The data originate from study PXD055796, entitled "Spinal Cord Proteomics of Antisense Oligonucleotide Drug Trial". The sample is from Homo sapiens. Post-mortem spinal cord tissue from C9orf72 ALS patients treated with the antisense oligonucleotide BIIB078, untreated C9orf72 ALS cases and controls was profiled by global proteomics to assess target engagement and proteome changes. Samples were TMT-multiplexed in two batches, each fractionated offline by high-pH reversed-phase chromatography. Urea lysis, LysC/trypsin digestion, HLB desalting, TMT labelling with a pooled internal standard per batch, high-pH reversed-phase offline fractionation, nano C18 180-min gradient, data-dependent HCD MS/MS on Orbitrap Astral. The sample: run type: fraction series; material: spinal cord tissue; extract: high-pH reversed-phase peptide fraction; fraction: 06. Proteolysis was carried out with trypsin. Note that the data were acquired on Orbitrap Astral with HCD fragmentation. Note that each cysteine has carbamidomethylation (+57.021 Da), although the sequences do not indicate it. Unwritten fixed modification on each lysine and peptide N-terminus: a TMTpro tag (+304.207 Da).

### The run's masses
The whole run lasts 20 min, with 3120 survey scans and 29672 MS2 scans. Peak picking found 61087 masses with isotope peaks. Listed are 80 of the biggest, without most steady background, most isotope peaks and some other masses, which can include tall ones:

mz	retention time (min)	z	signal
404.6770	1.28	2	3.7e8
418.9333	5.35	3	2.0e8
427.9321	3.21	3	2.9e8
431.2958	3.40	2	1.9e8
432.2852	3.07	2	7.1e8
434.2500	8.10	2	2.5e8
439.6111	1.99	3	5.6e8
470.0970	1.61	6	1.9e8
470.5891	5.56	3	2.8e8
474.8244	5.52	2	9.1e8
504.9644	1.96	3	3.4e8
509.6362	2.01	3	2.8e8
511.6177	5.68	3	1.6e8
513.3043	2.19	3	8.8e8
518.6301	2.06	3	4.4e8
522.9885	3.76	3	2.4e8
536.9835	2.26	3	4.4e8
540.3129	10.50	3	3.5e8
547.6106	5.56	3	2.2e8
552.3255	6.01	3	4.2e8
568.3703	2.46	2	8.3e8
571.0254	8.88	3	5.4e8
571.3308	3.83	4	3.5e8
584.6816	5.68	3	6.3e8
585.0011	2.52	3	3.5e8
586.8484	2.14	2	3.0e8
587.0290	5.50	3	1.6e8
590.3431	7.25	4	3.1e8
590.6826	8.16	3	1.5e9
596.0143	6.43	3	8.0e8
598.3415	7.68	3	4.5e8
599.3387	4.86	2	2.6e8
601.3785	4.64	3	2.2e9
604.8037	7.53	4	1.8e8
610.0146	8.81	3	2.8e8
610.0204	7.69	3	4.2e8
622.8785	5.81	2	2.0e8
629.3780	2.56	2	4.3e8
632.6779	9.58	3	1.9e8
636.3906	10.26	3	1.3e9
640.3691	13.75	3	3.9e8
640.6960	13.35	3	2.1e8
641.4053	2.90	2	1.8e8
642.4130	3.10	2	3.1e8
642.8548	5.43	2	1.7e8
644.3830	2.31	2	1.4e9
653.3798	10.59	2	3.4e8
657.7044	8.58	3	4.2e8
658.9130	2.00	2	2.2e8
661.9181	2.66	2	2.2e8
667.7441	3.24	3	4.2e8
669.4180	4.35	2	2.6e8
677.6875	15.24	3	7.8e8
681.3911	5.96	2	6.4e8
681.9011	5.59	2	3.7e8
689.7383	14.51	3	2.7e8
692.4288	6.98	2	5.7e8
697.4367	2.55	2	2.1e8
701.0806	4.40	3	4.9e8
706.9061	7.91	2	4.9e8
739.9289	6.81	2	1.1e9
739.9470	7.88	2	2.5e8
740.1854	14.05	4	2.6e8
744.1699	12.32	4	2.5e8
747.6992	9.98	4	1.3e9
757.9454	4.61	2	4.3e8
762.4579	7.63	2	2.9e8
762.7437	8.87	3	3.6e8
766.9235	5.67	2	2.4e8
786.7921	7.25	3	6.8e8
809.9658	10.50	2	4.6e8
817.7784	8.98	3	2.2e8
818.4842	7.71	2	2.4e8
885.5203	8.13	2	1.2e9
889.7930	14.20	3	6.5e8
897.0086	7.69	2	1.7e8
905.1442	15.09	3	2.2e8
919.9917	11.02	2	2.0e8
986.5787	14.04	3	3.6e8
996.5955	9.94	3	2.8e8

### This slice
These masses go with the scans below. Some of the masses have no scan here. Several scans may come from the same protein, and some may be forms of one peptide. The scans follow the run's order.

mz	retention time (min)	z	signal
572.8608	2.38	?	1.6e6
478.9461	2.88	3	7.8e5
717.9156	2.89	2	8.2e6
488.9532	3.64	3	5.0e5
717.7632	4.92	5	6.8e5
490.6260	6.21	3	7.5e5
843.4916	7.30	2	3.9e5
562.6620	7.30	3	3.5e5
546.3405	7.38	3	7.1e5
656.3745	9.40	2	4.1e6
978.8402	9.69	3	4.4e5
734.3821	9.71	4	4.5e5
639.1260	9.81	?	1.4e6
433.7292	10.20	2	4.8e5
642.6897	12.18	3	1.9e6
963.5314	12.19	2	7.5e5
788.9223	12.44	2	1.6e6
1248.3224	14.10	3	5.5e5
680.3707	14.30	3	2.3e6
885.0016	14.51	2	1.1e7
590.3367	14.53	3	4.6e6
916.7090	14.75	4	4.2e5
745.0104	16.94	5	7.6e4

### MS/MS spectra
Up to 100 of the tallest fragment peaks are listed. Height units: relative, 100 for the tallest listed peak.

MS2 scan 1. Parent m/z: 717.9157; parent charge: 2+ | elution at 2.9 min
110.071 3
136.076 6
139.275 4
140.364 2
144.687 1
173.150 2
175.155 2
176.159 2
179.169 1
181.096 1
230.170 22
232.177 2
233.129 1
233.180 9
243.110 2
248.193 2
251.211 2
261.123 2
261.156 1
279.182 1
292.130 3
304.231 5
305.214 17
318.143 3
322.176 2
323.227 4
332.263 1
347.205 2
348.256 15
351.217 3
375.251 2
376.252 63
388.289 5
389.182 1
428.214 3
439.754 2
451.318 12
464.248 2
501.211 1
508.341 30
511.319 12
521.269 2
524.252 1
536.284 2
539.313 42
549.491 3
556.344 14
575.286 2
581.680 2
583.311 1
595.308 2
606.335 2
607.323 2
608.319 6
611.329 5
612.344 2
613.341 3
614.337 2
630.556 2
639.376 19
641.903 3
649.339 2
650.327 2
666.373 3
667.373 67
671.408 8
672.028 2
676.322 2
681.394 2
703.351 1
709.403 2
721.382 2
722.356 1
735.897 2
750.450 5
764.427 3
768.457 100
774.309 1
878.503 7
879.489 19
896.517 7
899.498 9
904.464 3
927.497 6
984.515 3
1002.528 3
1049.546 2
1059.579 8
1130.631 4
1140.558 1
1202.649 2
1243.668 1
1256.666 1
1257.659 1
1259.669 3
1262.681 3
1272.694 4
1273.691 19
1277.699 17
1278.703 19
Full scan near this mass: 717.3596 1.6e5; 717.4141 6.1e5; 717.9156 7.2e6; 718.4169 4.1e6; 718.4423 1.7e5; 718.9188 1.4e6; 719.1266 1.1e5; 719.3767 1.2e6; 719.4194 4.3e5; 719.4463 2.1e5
Peptide: AYQPYGK, 99%
Fragment annotation: y(1)+ 451.32, y(2)+ 508.34, y(3)+ 671.41, y(4)+ 768.46, y(5)+ 896.52, y(6)+ 1059.58, b(1)+ 376.25, b(2)+ 539.31, b(3)+ 667.37, b(4)+ 764.43, b(5)+ 927.50, b(6)+ 984.52, y(4)-H2O+ 750.45, y(5)-NH3+ 879.49, a(1)+ 348.26, a(2)+ 511.32, a(3)+ 639.38, a(5)+ 899.50, precursor-NH3++ 709.40, internal PY-CO 233.13, internal PY 261.12, internal YQ 292.13, internal PYG 318.14, internal YQP 389.18, Imm-Y 136.08, tag ion 305.21

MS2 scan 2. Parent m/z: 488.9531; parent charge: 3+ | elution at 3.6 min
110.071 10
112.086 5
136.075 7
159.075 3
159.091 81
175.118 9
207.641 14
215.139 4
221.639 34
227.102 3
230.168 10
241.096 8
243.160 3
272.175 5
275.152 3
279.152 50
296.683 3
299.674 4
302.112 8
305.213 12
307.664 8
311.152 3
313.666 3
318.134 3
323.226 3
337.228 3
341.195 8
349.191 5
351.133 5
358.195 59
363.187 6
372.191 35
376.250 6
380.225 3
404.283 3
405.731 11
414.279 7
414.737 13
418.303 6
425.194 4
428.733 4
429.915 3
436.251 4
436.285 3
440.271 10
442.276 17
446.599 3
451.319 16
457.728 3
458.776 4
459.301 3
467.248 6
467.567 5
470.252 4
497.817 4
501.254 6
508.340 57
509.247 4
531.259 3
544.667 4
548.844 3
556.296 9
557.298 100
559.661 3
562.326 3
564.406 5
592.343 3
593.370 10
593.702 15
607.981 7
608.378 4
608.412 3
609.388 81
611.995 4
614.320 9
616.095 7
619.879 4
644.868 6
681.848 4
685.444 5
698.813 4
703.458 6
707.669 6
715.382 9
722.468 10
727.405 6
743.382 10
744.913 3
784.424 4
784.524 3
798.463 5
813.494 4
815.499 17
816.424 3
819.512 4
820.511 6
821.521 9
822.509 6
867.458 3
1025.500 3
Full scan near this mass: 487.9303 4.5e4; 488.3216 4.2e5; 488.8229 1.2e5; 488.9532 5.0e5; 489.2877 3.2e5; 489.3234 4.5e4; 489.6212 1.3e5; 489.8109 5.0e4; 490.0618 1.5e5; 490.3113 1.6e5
Peptide: HDWITGK, 95%
Fragment annotation: y(1)+ 451.32, y(2)+ 508.34, y(3)+ 609.39, y(4)+ 722.47, b(1)+ 442.28, b(1)++ 221.64, b(2)+ 557.30, b(2)++ 279.15, b(3)+ 743.38, b(3)++ 372.19, b(4)++ 428.73, y(3)-NH3++ 296.68, b(3)-H2O++ 363.19, b(5)-H2O++ 470.25, a(1)+ 414.28, a(3)+ 715.38, internal TG 159.08, internal IT 215.14, internal DW 302.11, Imm-H 110.07, Imm-W 159.09, tag ion 305.21

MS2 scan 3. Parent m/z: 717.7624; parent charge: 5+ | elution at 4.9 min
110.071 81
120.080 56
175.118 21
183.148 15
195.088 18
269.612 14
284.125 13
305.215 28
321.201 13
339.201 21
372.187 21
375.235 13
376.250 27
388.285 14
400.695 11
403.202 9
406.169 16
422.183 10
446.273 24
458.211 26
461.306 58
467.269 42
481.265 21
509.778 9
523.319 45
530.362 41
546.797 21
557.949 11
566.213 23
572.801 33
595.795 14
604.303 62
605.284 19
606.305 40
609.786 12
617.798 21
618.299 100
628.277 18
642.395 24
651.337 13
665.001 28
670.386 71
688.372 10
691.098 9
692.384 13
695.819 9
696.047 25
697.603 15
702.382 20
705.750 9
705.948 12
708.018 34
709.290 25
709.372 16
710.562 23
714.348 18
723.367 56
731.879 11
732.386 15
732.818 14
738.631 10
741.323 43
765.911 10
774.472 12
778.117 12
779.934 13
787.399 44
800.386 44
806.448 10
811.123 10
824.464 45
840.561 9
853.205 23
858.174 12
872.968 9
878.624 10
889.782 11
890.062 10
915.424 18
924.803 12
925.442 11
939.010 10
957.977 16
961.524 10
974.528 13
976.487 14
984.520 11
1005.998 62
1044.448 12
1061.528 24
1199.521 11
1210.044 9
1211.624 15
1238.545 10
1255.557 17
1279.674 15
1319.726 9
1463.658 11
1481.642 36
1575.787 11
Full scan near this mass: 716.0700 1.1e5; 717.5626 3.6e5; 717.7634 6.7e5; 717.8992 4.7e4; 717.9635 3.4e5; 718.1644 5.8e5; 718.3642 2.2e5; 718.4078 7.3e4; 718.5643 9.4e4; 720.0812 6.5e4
Peptide: AFFPGHGGCPLQPKPEGPGEDGHCATVR as its M+1 isotope, 99%
Fragment annotation: y(1)+ 175.12, y(3)+ 375.24, y(4)+ 446.27, y(5)+ 606.31, y(6)++ 372.19, y(7)+ 800.39, y(7)++ 400.70, y(8)+ 915.42, y(8)++ 458.21, y(9)+ 1044.45, y(12)+ 1255.56, y(12)++ 628.28, y(14)+ 1481.64, y(14)++ 741.32, y(16)++ 1006.00, b(1)+ 376.25, b(2)+ 523.32, b(3)+ 670.39, b(5)+ 824.46, b(6)+ 961.52, b(6)++ 481.27, b(7)++ 509.78, b(9)++ 618.30, b(11)++ 723.37, b(12)++ 787.40, y(12)-NH3+ 1238.55, y(14)-H2O+ 1463.66, y(14)-NH3++ 732.82, y(17)-NH3++ 1061.53, b(5)-H2O+ 806.45, a(3)+ 642.40, internal GH 195.09, internal PEG 284.13, internal PLQ 339.20, internal PK 530.36, internal PGHGGC 566.21, Imm-H 110.07, Imm-F 120.08, tag ion 305.22

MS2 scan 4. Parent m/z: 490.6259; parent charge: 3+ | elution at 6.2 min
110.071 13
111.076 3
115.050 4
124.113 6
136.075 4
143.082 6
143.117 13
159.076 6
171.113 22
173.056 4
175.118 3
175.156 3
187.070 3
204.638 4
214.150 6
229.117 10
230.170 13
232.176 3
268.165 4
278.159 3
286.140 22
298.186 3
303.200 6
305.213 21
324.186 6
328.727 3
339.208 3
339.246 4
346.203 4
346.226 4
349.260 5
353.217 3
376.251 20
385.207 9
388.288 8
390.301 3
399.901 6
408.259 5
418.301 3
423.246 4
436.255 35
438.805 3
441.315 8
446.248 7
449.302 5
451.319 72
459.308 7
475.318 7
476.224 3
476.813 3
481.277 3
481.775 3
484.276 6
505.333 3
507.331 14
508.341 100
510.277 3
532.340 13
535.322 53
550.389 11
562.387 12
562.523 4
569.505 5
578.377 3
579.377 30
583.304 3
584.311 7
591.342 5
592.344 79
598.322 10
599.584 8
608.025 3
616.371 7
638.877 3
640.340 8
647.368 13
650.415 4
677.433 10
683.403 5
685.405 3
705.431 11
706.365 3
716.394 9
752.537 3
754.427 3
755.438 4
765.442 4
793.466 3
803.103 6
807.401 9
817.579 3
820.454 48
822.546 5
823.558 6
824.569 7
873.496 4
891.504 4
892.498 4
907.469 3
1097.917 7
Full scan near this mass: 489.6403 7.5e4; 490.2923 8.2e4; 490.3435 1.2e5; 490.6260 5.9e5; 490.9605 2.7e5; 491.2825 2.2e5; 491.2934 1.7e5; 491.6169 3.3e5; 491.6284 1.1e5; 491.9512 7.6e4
Peptide: MVGLDAAGK, 99%
Fragment annotation: y(1)+ 451.32, y(2)+ 508.34, y(3)+ 579.38, y(4)+ 650.42, y(5)+ 765.44, b(1)+ 436.26, b(2)+ 535.32, b(3)+ 592.34, b(4)+ 705.43, b(5)+ 820.45, a(1)+ 408.26, a(2)+ 507.33, a(4)+ 677.43, internal AA 143.08, internal GL-CO 143.12, internal DA-CO 159.08, internal GL 171.11, internal DA 187.07, internal LD 229.12, internal GLD 286.14, internal VGLD 385.21, tag ion 305.21

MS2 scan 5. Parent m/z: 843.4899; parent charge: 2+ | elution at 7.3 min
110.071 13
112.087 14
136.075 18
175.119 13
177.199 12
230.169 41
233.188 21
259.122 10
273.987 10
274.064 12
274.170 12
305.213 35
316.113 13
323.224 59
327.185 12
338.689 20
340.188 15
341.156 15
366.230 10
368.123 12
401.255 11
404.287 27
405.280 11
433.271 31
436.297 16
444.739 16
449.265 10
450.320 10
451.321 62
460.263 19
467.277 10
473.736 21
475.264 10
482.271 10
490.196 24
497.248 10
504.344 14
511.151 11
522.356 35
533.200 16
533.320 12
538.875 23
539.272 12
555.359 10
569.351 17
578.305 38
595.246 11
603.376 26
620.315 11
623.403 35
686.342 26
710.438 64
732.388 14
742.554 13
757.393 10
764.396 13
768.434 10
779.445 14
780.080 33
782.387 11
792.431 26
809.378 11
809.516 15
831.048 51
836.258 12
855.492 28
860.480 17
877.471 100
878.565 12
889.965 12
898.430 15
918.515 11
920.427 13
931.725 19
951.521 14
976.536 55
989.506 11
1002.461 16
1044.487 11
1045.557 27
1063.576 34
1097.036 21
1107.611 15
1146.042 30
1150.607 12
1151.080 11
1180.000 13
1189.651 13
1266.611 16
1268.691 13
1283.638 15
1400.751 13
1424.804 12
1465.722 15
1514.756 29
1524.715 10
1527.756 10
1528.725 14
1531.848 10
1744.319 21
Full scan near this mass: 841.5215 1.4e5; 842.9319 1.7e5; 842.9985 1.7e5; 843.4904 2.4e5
Peptide: GSEWLVSTAK, 99%
Fragment annotation: y(1)+ 451.32, y(2)+ 522.36, y(3)+ 623.40, y(4)+ 710.44, y(5)+ 809.52, b(2)+ 449.27, b(3)+ 578.31, b(4)+ 764.40, b(5)+ 877.47, b(6)+ 976.54, b(7)+ 1063.58, y(2)-H2O+ 504.34, b(7)-H2O+ 1045.56, tag ion 305.21

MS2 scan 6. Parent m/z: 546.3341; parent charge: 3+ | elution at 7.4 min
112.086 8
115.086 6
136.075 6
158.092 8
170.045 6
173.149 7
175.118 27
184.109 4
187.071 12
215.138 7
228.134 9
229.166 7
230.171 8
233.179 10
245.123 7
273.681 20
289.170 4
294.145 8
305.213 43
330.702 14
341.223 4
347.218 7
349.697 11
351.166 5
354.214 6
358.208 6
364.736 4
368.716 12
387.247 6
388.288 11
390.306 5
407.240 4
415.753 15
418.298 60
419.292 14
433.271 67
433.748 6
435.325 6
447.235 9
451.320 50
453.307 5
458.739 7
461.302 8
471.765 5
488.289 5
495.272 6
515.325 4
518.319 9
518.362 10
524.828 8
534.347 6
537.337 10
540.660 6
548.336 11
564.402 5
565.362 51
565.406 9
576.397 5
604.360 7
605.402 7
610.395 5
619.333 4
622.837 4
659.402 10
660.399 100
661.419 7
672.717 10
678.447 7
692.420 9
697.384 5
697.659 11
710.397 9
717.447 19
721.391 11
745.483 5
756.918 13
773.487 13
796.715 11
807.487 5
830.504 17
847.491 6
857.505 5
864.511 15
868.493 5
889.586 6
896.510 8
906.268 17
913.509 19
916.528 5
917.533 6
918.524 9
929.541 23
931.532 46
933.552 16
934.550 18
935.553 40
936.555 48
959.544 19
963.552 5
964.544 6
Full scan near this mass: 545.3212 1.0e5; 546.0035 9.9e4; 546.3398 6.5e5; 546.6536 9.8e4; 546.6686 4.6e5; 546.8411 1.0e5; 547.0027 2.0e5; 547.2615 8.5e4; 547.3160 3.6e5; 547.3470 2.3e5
Peptide: LQNLGELNK, 99%
Fragment annotation: y(1)+ 451.32, y(2)+ 565.36, y(3)+ 678.45, y(4)+ 807.49, y(5)+ 864.51, b(1)+ 418.30, b(3)+ 660.40, b(4)+ 773.49, b(5)+ 830.50, b(6)+ 959.54, y(2)-NH3+ 548.34, y(3)-NH3+ 661.42, y(5)-NH3+ 847.49, a(1)+ 390.31, a(2)+ 518.36, precursor-NH3+++ 540.66, tag ion 305.21

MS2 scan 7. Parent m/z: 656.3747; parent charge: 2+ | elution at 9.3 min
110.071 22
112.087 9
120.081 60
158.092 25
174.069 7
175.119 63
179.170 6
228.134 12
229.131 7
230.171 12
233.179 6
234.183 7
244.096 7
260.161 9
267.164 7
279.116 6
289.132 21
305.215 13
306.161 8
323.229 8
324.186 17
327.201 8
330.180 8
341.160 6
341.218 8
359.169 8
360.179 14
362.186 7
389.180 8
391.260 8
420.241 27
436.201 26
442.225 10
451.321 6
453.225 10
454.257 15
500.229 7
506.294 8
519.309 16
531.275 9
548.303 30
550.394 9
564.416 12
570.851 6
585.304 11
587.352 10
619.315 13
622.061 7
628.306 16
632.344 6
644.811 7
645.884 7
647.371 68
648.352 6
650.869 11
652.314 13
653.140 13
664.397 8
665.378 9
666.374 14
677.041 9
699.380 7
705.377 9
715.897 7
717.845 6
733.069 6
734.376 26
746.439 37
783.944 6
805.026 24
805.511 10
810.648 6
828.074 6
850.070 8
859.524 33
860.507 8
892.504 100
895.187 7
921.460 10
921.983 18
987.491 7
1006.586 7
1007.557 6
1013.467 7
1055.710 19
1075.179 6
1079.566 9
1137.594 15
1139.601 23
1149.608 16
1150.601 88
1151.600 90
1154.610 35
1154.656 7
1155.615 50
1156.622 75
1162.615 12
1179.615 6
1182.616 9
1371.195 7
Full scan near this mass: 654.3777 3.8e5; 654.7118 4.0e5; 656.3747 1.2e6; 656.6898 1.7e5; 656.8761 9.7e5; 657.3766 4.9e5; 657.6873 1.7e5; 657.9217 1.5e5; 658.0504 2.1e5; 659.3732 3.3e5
Peptide: DVQVLFMR, 99%
Fragment annotation: y(1)+ 175.12, y(2)+ 306.16, y(3)+ 453.23, y(5)+ 665.38, y(7)+ 892.50, b(1)+ 420.24, b(2)+ 519.31, b(3)+ 647.37, b(4)+ 746.44, b(5)+ 859.52, b(6)+ 1006.59, y(1)-NH3+ 158.09, y(2)-NH3+ 289.13, y(3)-NH3+ 436.20, y(4)-H2O+ 548.30, y(5)-NH3+ 648.35, internal VQV 327.20, internal QVL 341.22, Imm-R-NH3 112.09, Imm-F 120.08, tag ion 305.22

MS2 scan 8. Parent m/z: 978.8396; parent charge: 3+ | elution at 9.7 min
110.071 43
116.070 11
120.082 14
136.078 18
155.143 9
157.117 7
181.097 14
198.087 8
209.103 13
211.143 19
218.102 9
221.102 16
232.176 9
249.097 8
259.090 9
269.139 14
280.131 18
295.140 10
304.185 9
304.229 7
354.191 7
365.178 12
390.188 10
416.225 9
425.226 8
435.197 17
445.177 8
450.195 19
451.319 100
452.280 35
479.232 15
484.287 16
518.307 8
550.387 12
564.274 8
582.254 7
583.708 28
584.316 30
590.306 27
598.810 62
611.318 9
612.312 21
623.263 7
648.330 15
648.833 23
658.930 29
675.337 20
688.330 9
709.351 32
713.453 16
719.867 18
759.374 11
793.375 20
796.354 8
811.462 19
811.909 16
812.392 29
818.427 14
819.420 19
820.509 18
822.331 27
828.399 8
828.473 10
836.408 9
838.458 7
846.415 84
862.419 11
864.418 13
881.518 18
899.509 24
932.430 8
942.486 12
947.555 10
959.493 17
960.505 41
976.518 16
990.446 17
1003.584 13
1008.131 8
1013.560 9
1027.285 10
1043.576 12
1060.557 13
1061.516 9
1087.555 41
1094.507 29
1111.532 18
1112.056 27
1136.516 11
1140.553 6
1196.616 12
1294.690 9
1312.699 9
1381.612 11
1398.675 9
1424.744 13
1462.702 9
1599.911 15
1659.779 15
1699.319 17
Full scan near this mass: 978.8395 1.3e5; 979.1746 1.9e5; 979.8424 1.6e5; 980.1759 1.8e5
Peptide: FCFSIQHAAAGQEGLNADYVK, 99%
Fragment annotation: y(1)+ 451.32, y(2)+ 550.39, y(3)+ 713.45, y(4)+ 828.47, y(5)+ 899.51, y(6)+ 1013.56, y(9)+ 1312.70, b(1)+ 452.28, b(2)+ 612.31, b(3)+ 759.37, b(4)+ 846.42, b(5)+ 959.49, b(6)+ 1087.56, b(8)++ 648.33, b(12)++ 811.91, b(18)++ 1111.53, y(4)-NH3+ 811.46, y(5)-H2O+ 881.52, y(9)-H2O+ 1294.69, b(4)-H2O+ 828.40, b(9)-NH3++ 675.34, a(2)+ 584.32, Imm-H 110.07, Imm-F 120.08, Imm-Y 136.08

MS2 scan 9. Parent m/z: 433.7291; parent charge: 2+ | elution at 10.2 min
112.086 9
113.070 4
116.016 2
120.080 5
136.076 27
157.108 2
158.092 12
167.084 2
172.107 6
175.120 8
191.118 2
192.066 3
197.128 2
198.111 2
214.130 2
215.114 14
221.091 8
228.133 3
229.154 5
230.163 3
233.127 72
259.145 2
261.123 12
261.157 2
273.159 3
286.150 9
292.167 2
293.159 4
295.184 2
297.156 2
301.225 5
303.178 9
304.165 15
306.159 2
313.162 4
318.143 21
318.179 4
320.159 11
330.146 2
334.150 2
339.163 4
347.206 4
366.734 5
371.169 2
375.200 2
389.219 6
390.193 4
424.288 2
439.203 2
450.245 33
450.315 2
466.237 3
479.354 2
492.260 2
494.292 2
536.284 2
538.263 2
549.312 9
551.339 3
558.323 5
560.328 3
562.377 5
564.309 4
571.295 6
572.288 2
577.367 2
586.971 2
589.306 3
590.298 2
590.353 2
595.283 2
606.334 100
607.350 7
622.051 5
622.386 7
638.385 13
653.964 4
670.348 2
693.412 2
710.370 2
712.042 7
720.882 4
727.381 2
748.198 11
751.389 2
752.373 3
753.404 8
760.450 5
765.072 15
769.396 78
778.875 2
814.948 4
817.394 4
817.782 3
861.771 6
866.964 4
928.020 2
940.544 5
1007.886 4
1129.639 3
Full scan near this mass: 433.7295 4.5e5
Peptide: no peptide assigned

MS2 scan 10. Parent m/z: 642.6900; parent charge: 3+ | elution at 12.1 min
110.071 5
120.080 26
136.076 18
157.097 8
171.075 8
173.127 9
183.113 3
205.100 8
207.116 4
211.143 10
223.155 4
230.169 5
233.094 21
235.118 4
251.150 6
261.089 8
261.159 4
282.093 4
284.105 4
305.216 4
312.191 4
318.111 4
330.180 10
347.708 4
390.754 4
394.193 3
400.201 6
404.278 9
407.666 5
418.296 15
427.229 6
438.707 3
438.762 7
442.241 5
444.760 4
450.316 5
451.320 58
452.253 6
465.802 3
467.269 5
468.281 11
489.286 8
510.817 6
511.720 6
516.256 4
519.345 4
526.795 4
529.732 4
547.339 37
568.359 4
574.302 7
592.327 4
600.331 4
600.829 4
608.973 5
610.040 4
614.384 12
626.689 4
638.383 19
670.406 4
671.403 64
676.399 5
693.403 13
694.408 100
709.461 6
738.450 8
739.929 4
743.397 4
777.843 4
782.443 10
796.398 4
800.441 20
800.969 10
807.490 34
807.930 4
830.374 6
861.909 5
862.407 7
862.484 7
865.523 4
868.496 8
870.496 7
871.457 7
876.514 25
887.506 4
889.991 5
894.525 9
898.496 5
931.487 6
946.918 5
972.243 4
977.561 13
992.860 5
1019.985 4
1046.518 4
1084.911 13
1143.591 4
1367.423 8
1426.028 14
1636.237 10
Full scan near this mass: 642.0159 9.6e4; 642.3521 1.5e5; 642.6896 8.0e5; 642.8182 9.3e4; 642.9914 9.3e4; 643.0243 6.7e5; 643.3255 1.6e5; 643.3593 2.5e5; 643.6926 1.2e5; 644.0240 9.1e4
Peptide: IEFISTMEGYK, 99%
Fragment annotation: y(1)+ 451.32, y(2)+ 614.38, y(3)+ 671.40, y(4)+ 800.44, y(5)+ 931.49, b(1)+ 418.30, b(2)+ 547.34, b(3)+ 694.41, b(4)+ 807.49, b(5)+ 894.53, y(4)-H2O+ 782.44, b(3)-H2O+ 676.40, b(5)-H2O+ 876.51, b(6)-H2O+ 977.56, a(2)+ 519.35, internal TM-CO 205.10, internal TM 233.09, internal ME 261.09, internal FI 261.16, internal MEG 318.11, Imm-F 120.08, Imm-Y 136.08, tag ion 305.22

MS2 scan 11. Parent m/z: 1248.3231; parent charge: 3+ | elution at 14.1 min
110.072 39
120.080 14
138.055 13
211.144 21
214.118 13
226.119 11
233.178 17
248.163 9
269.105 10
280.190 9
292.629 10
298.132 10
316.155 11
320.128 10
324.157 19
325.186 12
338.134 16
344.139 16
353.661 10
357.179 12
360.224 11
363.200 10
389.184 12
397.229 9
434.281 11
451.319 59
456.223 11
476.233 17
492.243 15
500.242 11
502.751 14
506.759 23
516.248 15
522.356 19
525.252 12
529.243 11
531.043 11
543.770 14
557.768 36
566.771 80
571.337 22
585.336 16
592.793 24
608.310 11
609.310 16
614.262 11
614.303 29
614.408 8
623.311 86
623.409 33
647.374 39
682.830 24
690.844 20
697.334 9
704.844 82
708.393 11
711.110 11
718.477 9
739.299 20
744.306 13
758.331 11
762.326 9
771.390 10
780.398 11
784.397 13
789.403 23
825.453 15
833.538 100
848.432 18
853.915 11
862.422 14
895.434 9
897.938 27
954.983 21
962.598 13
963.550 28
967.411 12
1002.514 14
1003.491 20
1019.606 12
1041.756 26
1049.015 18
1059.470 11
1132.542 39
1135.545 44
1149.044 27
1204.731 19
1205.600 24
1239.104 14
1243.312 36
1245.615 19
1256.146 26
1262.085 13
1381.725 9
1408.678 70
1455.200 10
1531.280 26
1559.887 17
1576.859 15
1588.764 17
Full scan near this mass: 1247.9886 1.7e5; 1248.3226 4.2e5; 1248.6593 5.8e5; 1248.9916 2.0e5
Peptide: QVDCSHTLYPAFALMGSGGIQLEEPITAK as its M+1 isotope, 99%
Fragment annotation: y(1)+ 451.32, y(2)+ 522.36, y(3)+ 623.41, y(5)+ 833.54, y(6)+ 962.60, y(12)+ 1559.89, b(3)+ 647.37, b(6)++ 516.25, b(7)+ 1132.54, b(7)++ 566.77, b(8)+ 1245.62, b(8)++ 623.31, b(9)+ 1408.68, b(9)++ 704.84, b(12)++ 862.42, b(13)++ 897.94, b(19)++ 1149.04, b(20)++ 1205.60, b(24)++ 1455.20, y(4)-H2O+ 718.48, b(7)-H2O++ 557.77, b(8)-H2O++ 614.30, b(12)-NH3++ 853.92, internal PI 211.14, internal LMGS 389.18, Imm-H 110.07, Imm-F 120.08

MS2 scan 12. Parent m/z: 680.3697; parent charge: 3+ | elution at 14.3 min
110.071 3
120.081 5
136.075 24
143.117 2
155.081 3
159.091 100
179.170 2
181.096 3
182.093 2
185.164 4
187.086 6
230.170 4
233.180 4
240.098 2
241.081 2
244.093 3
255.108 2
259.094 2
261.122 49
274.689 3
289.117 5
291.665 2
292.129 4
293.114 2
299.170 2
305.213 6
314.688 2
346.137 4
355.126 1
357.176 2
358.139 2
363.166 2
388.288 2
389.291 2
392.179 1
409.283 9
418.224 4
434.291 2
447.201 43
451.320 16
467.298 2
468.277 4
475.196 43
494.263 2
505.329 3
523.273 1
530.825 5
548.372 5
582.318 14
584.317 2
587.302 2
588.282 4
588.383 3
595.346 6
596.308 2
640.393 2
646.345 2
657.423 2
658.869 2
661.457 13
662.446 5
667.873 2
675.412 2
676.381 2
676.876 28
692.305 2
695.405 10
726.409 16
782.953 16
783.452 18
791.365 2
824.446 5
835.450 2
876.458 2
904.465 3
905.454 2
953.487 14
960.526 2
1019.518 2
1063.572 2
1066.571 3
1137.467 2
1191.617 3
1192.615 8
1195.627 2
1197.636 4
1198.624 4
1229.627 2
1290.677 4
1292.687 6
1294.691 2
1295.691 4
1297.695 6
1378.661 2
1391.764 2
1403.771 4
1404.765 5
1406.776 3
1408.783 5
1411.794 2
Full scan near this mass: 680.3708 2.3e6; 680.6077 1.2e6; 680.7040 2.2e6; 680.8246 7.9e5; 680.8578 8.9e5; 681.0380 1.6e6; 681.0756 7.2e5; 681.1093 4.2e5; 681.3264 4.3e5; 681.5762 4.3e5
Peptide: unknown

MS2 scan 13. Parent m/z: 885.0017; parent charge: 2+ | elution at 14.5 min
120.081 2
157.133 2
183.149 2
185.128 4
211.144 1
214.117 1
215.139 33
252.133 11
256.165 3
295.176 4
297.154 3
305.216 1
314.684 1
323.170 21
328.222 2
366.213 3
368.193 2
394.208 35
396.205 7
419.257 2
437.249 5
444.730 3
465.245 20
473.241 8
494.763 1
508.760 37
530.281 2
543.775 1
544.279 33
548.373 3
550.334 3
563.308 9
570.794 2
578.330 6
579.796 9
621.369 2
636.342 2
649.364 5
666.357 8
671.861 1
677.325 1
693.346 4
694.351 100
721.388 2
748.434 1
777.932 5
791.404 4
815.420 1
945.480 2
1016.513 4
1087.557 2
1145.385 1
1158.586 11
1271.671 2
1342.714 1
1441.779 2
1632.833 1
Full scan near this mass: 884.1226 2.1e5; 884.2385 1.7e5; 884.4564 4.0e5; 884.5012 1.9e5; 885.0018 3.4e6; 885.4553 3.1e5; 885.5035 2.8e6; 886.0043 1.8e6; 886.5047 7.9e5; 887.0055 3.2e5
Peptide: NSGMPPGAAAIAVLPV, 99%
Fragment annotation: y(2)+ 215.14, y(3)+ 328.22, b(1)+ 419.26, b(3)+ 563.31, b(4)+ 694.35, b(5)+ 791.40, b(7)+ 945.48, b(8)+ 1016.51, b(9)+ 1087.56, b(10)+ 1158.59, b(11)+ 1271.67, b(12)+ 1342.71, b(13)+ 1441.78, b(4)-NH3+ 677.33, a(4)+ 666.36, internal AAA 214.12, internal PPG 252.13, internal AAI 256.17, internal PGAA 297.15, internal PPGA 323.17, internal PGAAA 368.19, internal PPGAA 394.21, internal PPGAAA 465.25, tag ion 305.22

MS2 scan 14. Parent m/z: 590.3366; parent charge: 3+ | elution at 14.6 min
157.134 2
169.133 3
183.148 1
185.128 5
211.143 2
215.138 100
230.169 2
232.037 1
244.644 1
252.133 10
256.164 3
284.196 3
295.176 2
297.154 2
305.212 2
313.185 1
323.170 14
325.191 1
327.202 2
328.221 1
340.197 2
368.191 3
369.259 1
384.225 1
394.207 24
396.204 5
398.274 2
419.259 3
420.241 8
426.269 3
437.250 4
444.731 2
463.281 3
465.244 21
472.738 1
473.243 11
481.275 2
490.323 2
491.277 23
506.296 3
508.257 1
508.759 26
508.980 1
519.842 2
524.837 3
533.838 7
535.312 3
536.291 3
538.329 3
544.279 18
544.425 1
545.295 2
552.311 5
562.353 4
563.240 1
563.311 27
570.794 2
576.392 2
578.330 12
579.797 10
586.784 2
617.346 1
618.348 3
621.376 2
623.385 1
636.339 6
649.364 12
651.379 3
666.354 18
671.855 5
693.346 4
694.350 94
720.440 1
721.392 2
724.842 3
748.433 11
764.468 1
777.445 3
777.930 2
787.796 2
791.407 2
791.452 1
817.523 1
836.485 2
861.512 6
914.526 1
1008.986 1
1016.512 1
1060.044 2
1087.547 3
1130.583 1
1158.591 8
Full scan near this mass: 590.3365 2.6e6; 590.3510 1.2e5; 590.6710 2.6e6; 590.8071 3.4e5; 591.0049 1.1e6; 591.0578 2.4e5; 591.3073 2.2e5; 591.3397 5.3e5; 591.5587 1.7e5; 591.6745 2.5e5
Same neutral mass as scan 13, at another charge and at about the same time. The peaks in common include that scan's b(3)+, b(4)+, b(5)+, b(8)+, b(9)+, b(10)+, y(2)+ and y(3)+.
Peptide: NSGMPPGAAAIAVLPV, 99%
Fragment annotation: y(2)+ 215.14, y(3)+ 328.22, b(1)+ 419.26, b(2)+ 506.30, b(3)+ 563.31, b(4)+ 694.35, b(5)+ 791.41, b(8)+ 1016.51, b(9)+ 1087.55, b(10)+ 1158.59, b(3)-H2O+ 545.30, a(3)+ 535.31, a(4)+ 666.35, internal PPG 252.13, internal AAI 256.16, internal IAV 284.20, internal PGAA 297.15, internal PPGA 323.17, internal AAAI 327.20, internal PGAAA 368.19, internal PPGAA 394.21, internal PPGAAA 465.24, internal PGAAAI 481.28, tag ion 305.21

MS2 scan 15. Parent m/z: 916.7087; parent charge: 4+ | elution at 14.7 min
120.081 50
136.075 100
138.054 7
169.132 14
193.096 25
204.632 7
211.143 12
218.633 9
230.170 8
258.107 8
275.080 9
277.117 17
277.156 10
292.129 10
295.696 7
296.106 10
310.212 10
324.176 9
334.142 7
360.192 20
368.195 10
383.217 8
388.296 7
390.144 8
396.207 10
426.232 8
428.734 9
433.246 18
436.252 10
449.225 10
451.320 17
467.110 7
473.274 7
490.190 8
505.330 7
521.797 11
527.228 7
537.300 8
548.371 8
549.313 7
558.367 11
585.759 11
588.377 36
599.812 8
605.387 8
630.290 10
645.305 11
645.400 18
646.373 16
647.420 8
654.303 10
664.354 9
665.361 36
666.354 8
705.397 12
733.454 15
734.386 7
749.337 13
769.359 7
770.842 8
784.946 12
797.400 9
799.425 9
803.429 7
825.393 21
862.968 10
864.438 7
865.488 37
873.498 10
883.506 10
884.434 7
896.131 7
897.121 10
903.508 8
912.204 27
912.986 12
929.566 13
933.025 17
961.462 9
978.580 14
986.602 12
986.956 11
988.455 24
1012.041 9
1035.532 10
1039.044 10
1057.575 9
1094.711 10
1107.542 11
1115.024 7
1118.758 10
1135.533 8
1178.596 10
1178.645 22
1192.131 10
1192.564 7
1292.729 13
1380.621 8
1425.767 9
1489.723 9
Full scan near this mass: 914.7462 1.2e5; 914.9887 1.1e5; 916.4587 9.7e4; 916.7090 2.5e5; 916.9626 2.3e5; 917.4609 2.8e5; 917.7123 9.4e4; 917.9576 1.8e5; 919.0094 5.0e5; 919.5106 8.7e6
Peptide: MTQCYFEGGYQETPVYLLAELGYGHK as its M+1 isotope, 98%
Fragment annotation: y(1)+ 451.32, y(2)+ 588.38, y(3)+ 645.40, y(5)+ 865.49, y(5)++ 433.25, y(6)+ 978.58, y(8)+ 1178.65, y(9)++ 646.37, y(14)++ 933.03, b(1)+ 436.25, b(2)+ 537.30, b(3)+ 665.36, b(4)+ 825.39, b(5)+ 988.46, b(6)+ 1135.53, y(13)-H2O++ 873.50, a(4)+ 797.40, precursor-NH3++++ 912.20, internal FEG 334.14, internal PVY 360.19, internal TQC 390.14, internal PVYL 473.27, Imm-F 120.08, Imm-Y 136.08

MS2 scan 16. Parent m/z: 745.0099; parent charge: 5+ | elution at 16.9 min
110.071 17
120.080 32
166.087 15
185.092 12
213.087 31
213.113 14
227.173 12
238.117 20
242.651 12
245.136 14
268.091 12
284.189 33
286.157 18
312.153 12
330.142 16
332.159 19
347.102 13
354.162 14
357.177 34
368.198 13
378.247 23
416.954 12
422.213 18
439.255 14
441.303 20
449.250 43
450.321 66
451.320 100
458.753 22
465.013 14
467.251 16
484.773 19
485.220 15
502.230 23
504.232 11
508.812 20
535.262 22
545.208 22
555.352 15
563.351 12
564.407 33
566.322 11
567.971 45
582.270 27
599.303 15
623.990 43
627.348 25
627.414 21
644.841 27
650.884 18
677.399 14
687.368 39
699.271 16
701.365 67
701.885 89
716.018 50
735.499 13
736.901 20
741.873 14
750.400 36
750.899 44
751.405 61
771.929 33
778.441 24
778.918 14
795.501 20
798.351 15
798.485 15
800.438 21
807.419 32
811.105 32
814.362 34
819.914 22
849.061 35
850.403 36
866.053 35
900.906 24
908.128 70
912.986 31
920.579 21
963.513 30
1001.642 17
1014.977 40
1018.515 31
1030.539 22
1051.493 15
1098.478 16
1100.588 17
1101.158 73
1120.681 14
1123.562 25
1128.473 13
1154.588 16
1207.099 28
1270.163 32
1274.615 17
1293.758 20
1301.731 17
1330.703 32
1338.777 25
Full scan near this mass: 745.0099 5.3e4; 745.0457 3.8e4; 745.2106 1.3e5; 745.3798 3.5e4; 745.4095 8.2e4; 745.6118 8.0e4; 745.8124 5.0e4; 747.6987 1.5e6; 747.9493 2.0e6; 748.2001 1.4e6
Peptide: FPQHTIMAGNVVTGEMVEELILSGADIIK, 90%
Fragment annotation: y(1)+ 451.32, y(2)+ 564.41, y(6)+ 920.58, y(8)+ 1120.68, b(3)+ 677.40, b(10)++ 701.37, b(11)++ 750.90, b(12)++ 800.44, b(18)++ 1123.56, b(5)-H2O++ 449.25, Imm-H 110.07, Imm-F 120.08, b(11)++ isotope 751.41

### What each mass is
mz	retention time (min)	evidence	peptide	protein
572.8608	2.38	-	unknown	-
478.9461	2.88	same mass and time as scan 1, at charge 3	AYQPYGK	PRKCA (or a close relative)
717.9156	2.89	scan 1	AYQPYGK	PRKCA (or a close relative)
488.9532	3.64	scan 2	HDWITGK	QDPR
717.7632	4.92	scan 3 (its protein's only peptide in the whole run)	AFFPGHGGCPLQPKPEGPGEDGHCATVR as its M+1 isotope	PLXNB3 (rests on one peptide)
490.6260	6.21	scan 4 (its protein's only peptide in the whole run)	MVGLDAAGK	ARF1 (or a close relative) (rests on one peptide)
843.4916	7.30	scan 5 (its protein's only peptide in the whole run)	GSEWLVSTAK	EARS2 (rests on one peptide)
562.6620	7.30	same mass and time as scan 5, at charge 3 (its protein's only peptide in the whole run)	GSEWLVSTAK	EARS2 (rests on one peptide)
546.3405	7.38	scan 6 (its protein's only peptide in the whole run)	LQNLGELNK	SESN1 (rests on one peptide)
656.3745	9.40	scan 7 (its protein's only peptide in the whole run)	DVQVLFMR	OPLAH (rests on one peptide)
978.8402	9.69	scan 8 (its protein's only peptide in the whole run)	FCFSIQHAAAGQEGLNADYVK	CD99L2 (rests on one peptide)
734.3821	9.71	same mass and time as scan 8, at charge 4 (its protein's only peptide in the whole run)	FCFSIQHAAAGQEGLNADYVK	CD99L2 (rests on one peptide)
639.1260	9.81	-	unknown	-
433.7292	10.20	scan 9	unknown	-
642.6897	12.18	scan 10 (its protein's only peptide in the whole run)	IEFISTMEGYK	GGH (rests on one peptide)
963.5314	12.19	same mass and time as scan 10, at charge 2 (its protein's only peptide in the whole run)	IEFISTMEGYK	GGH (rests on one peptide)
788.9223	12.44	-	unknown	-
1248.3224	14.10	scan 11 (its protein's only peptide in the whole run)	QVDCSHTLYPAFALMGSGGIQLEEPITAK as its M+1 isotope	TRIM36 (rests on one peptide)
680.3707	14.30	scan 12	unknown	-
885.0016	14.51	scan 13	NSGMPPGAAAIAVLPV	QDPR
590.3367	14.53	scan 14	NSGMPPGAAAIAVLPV	QDPR
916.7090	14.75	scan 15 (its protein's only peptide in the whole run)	MTQCYFEGGYQETPVYLLAELGYGHK as its M+1 isotope	OPLAH (rests on one peptide)
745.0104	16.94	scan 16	FPQHTIMAGNVVTGEMVEELILSGADIIK	GMPR2

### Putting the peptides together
- Scans 2, 13 and 14: 2 peptides of Dihydropteridine reductase (QDPR, P09417). These scans cover residues 168-183 and 213-219 of its 244 residues.
- Scans 7 and 15: 2 peptides of 5-oxoprolinase (OPLAH, O14841). These scans cover residues 262-269 and 662-687 of its 1288 residues.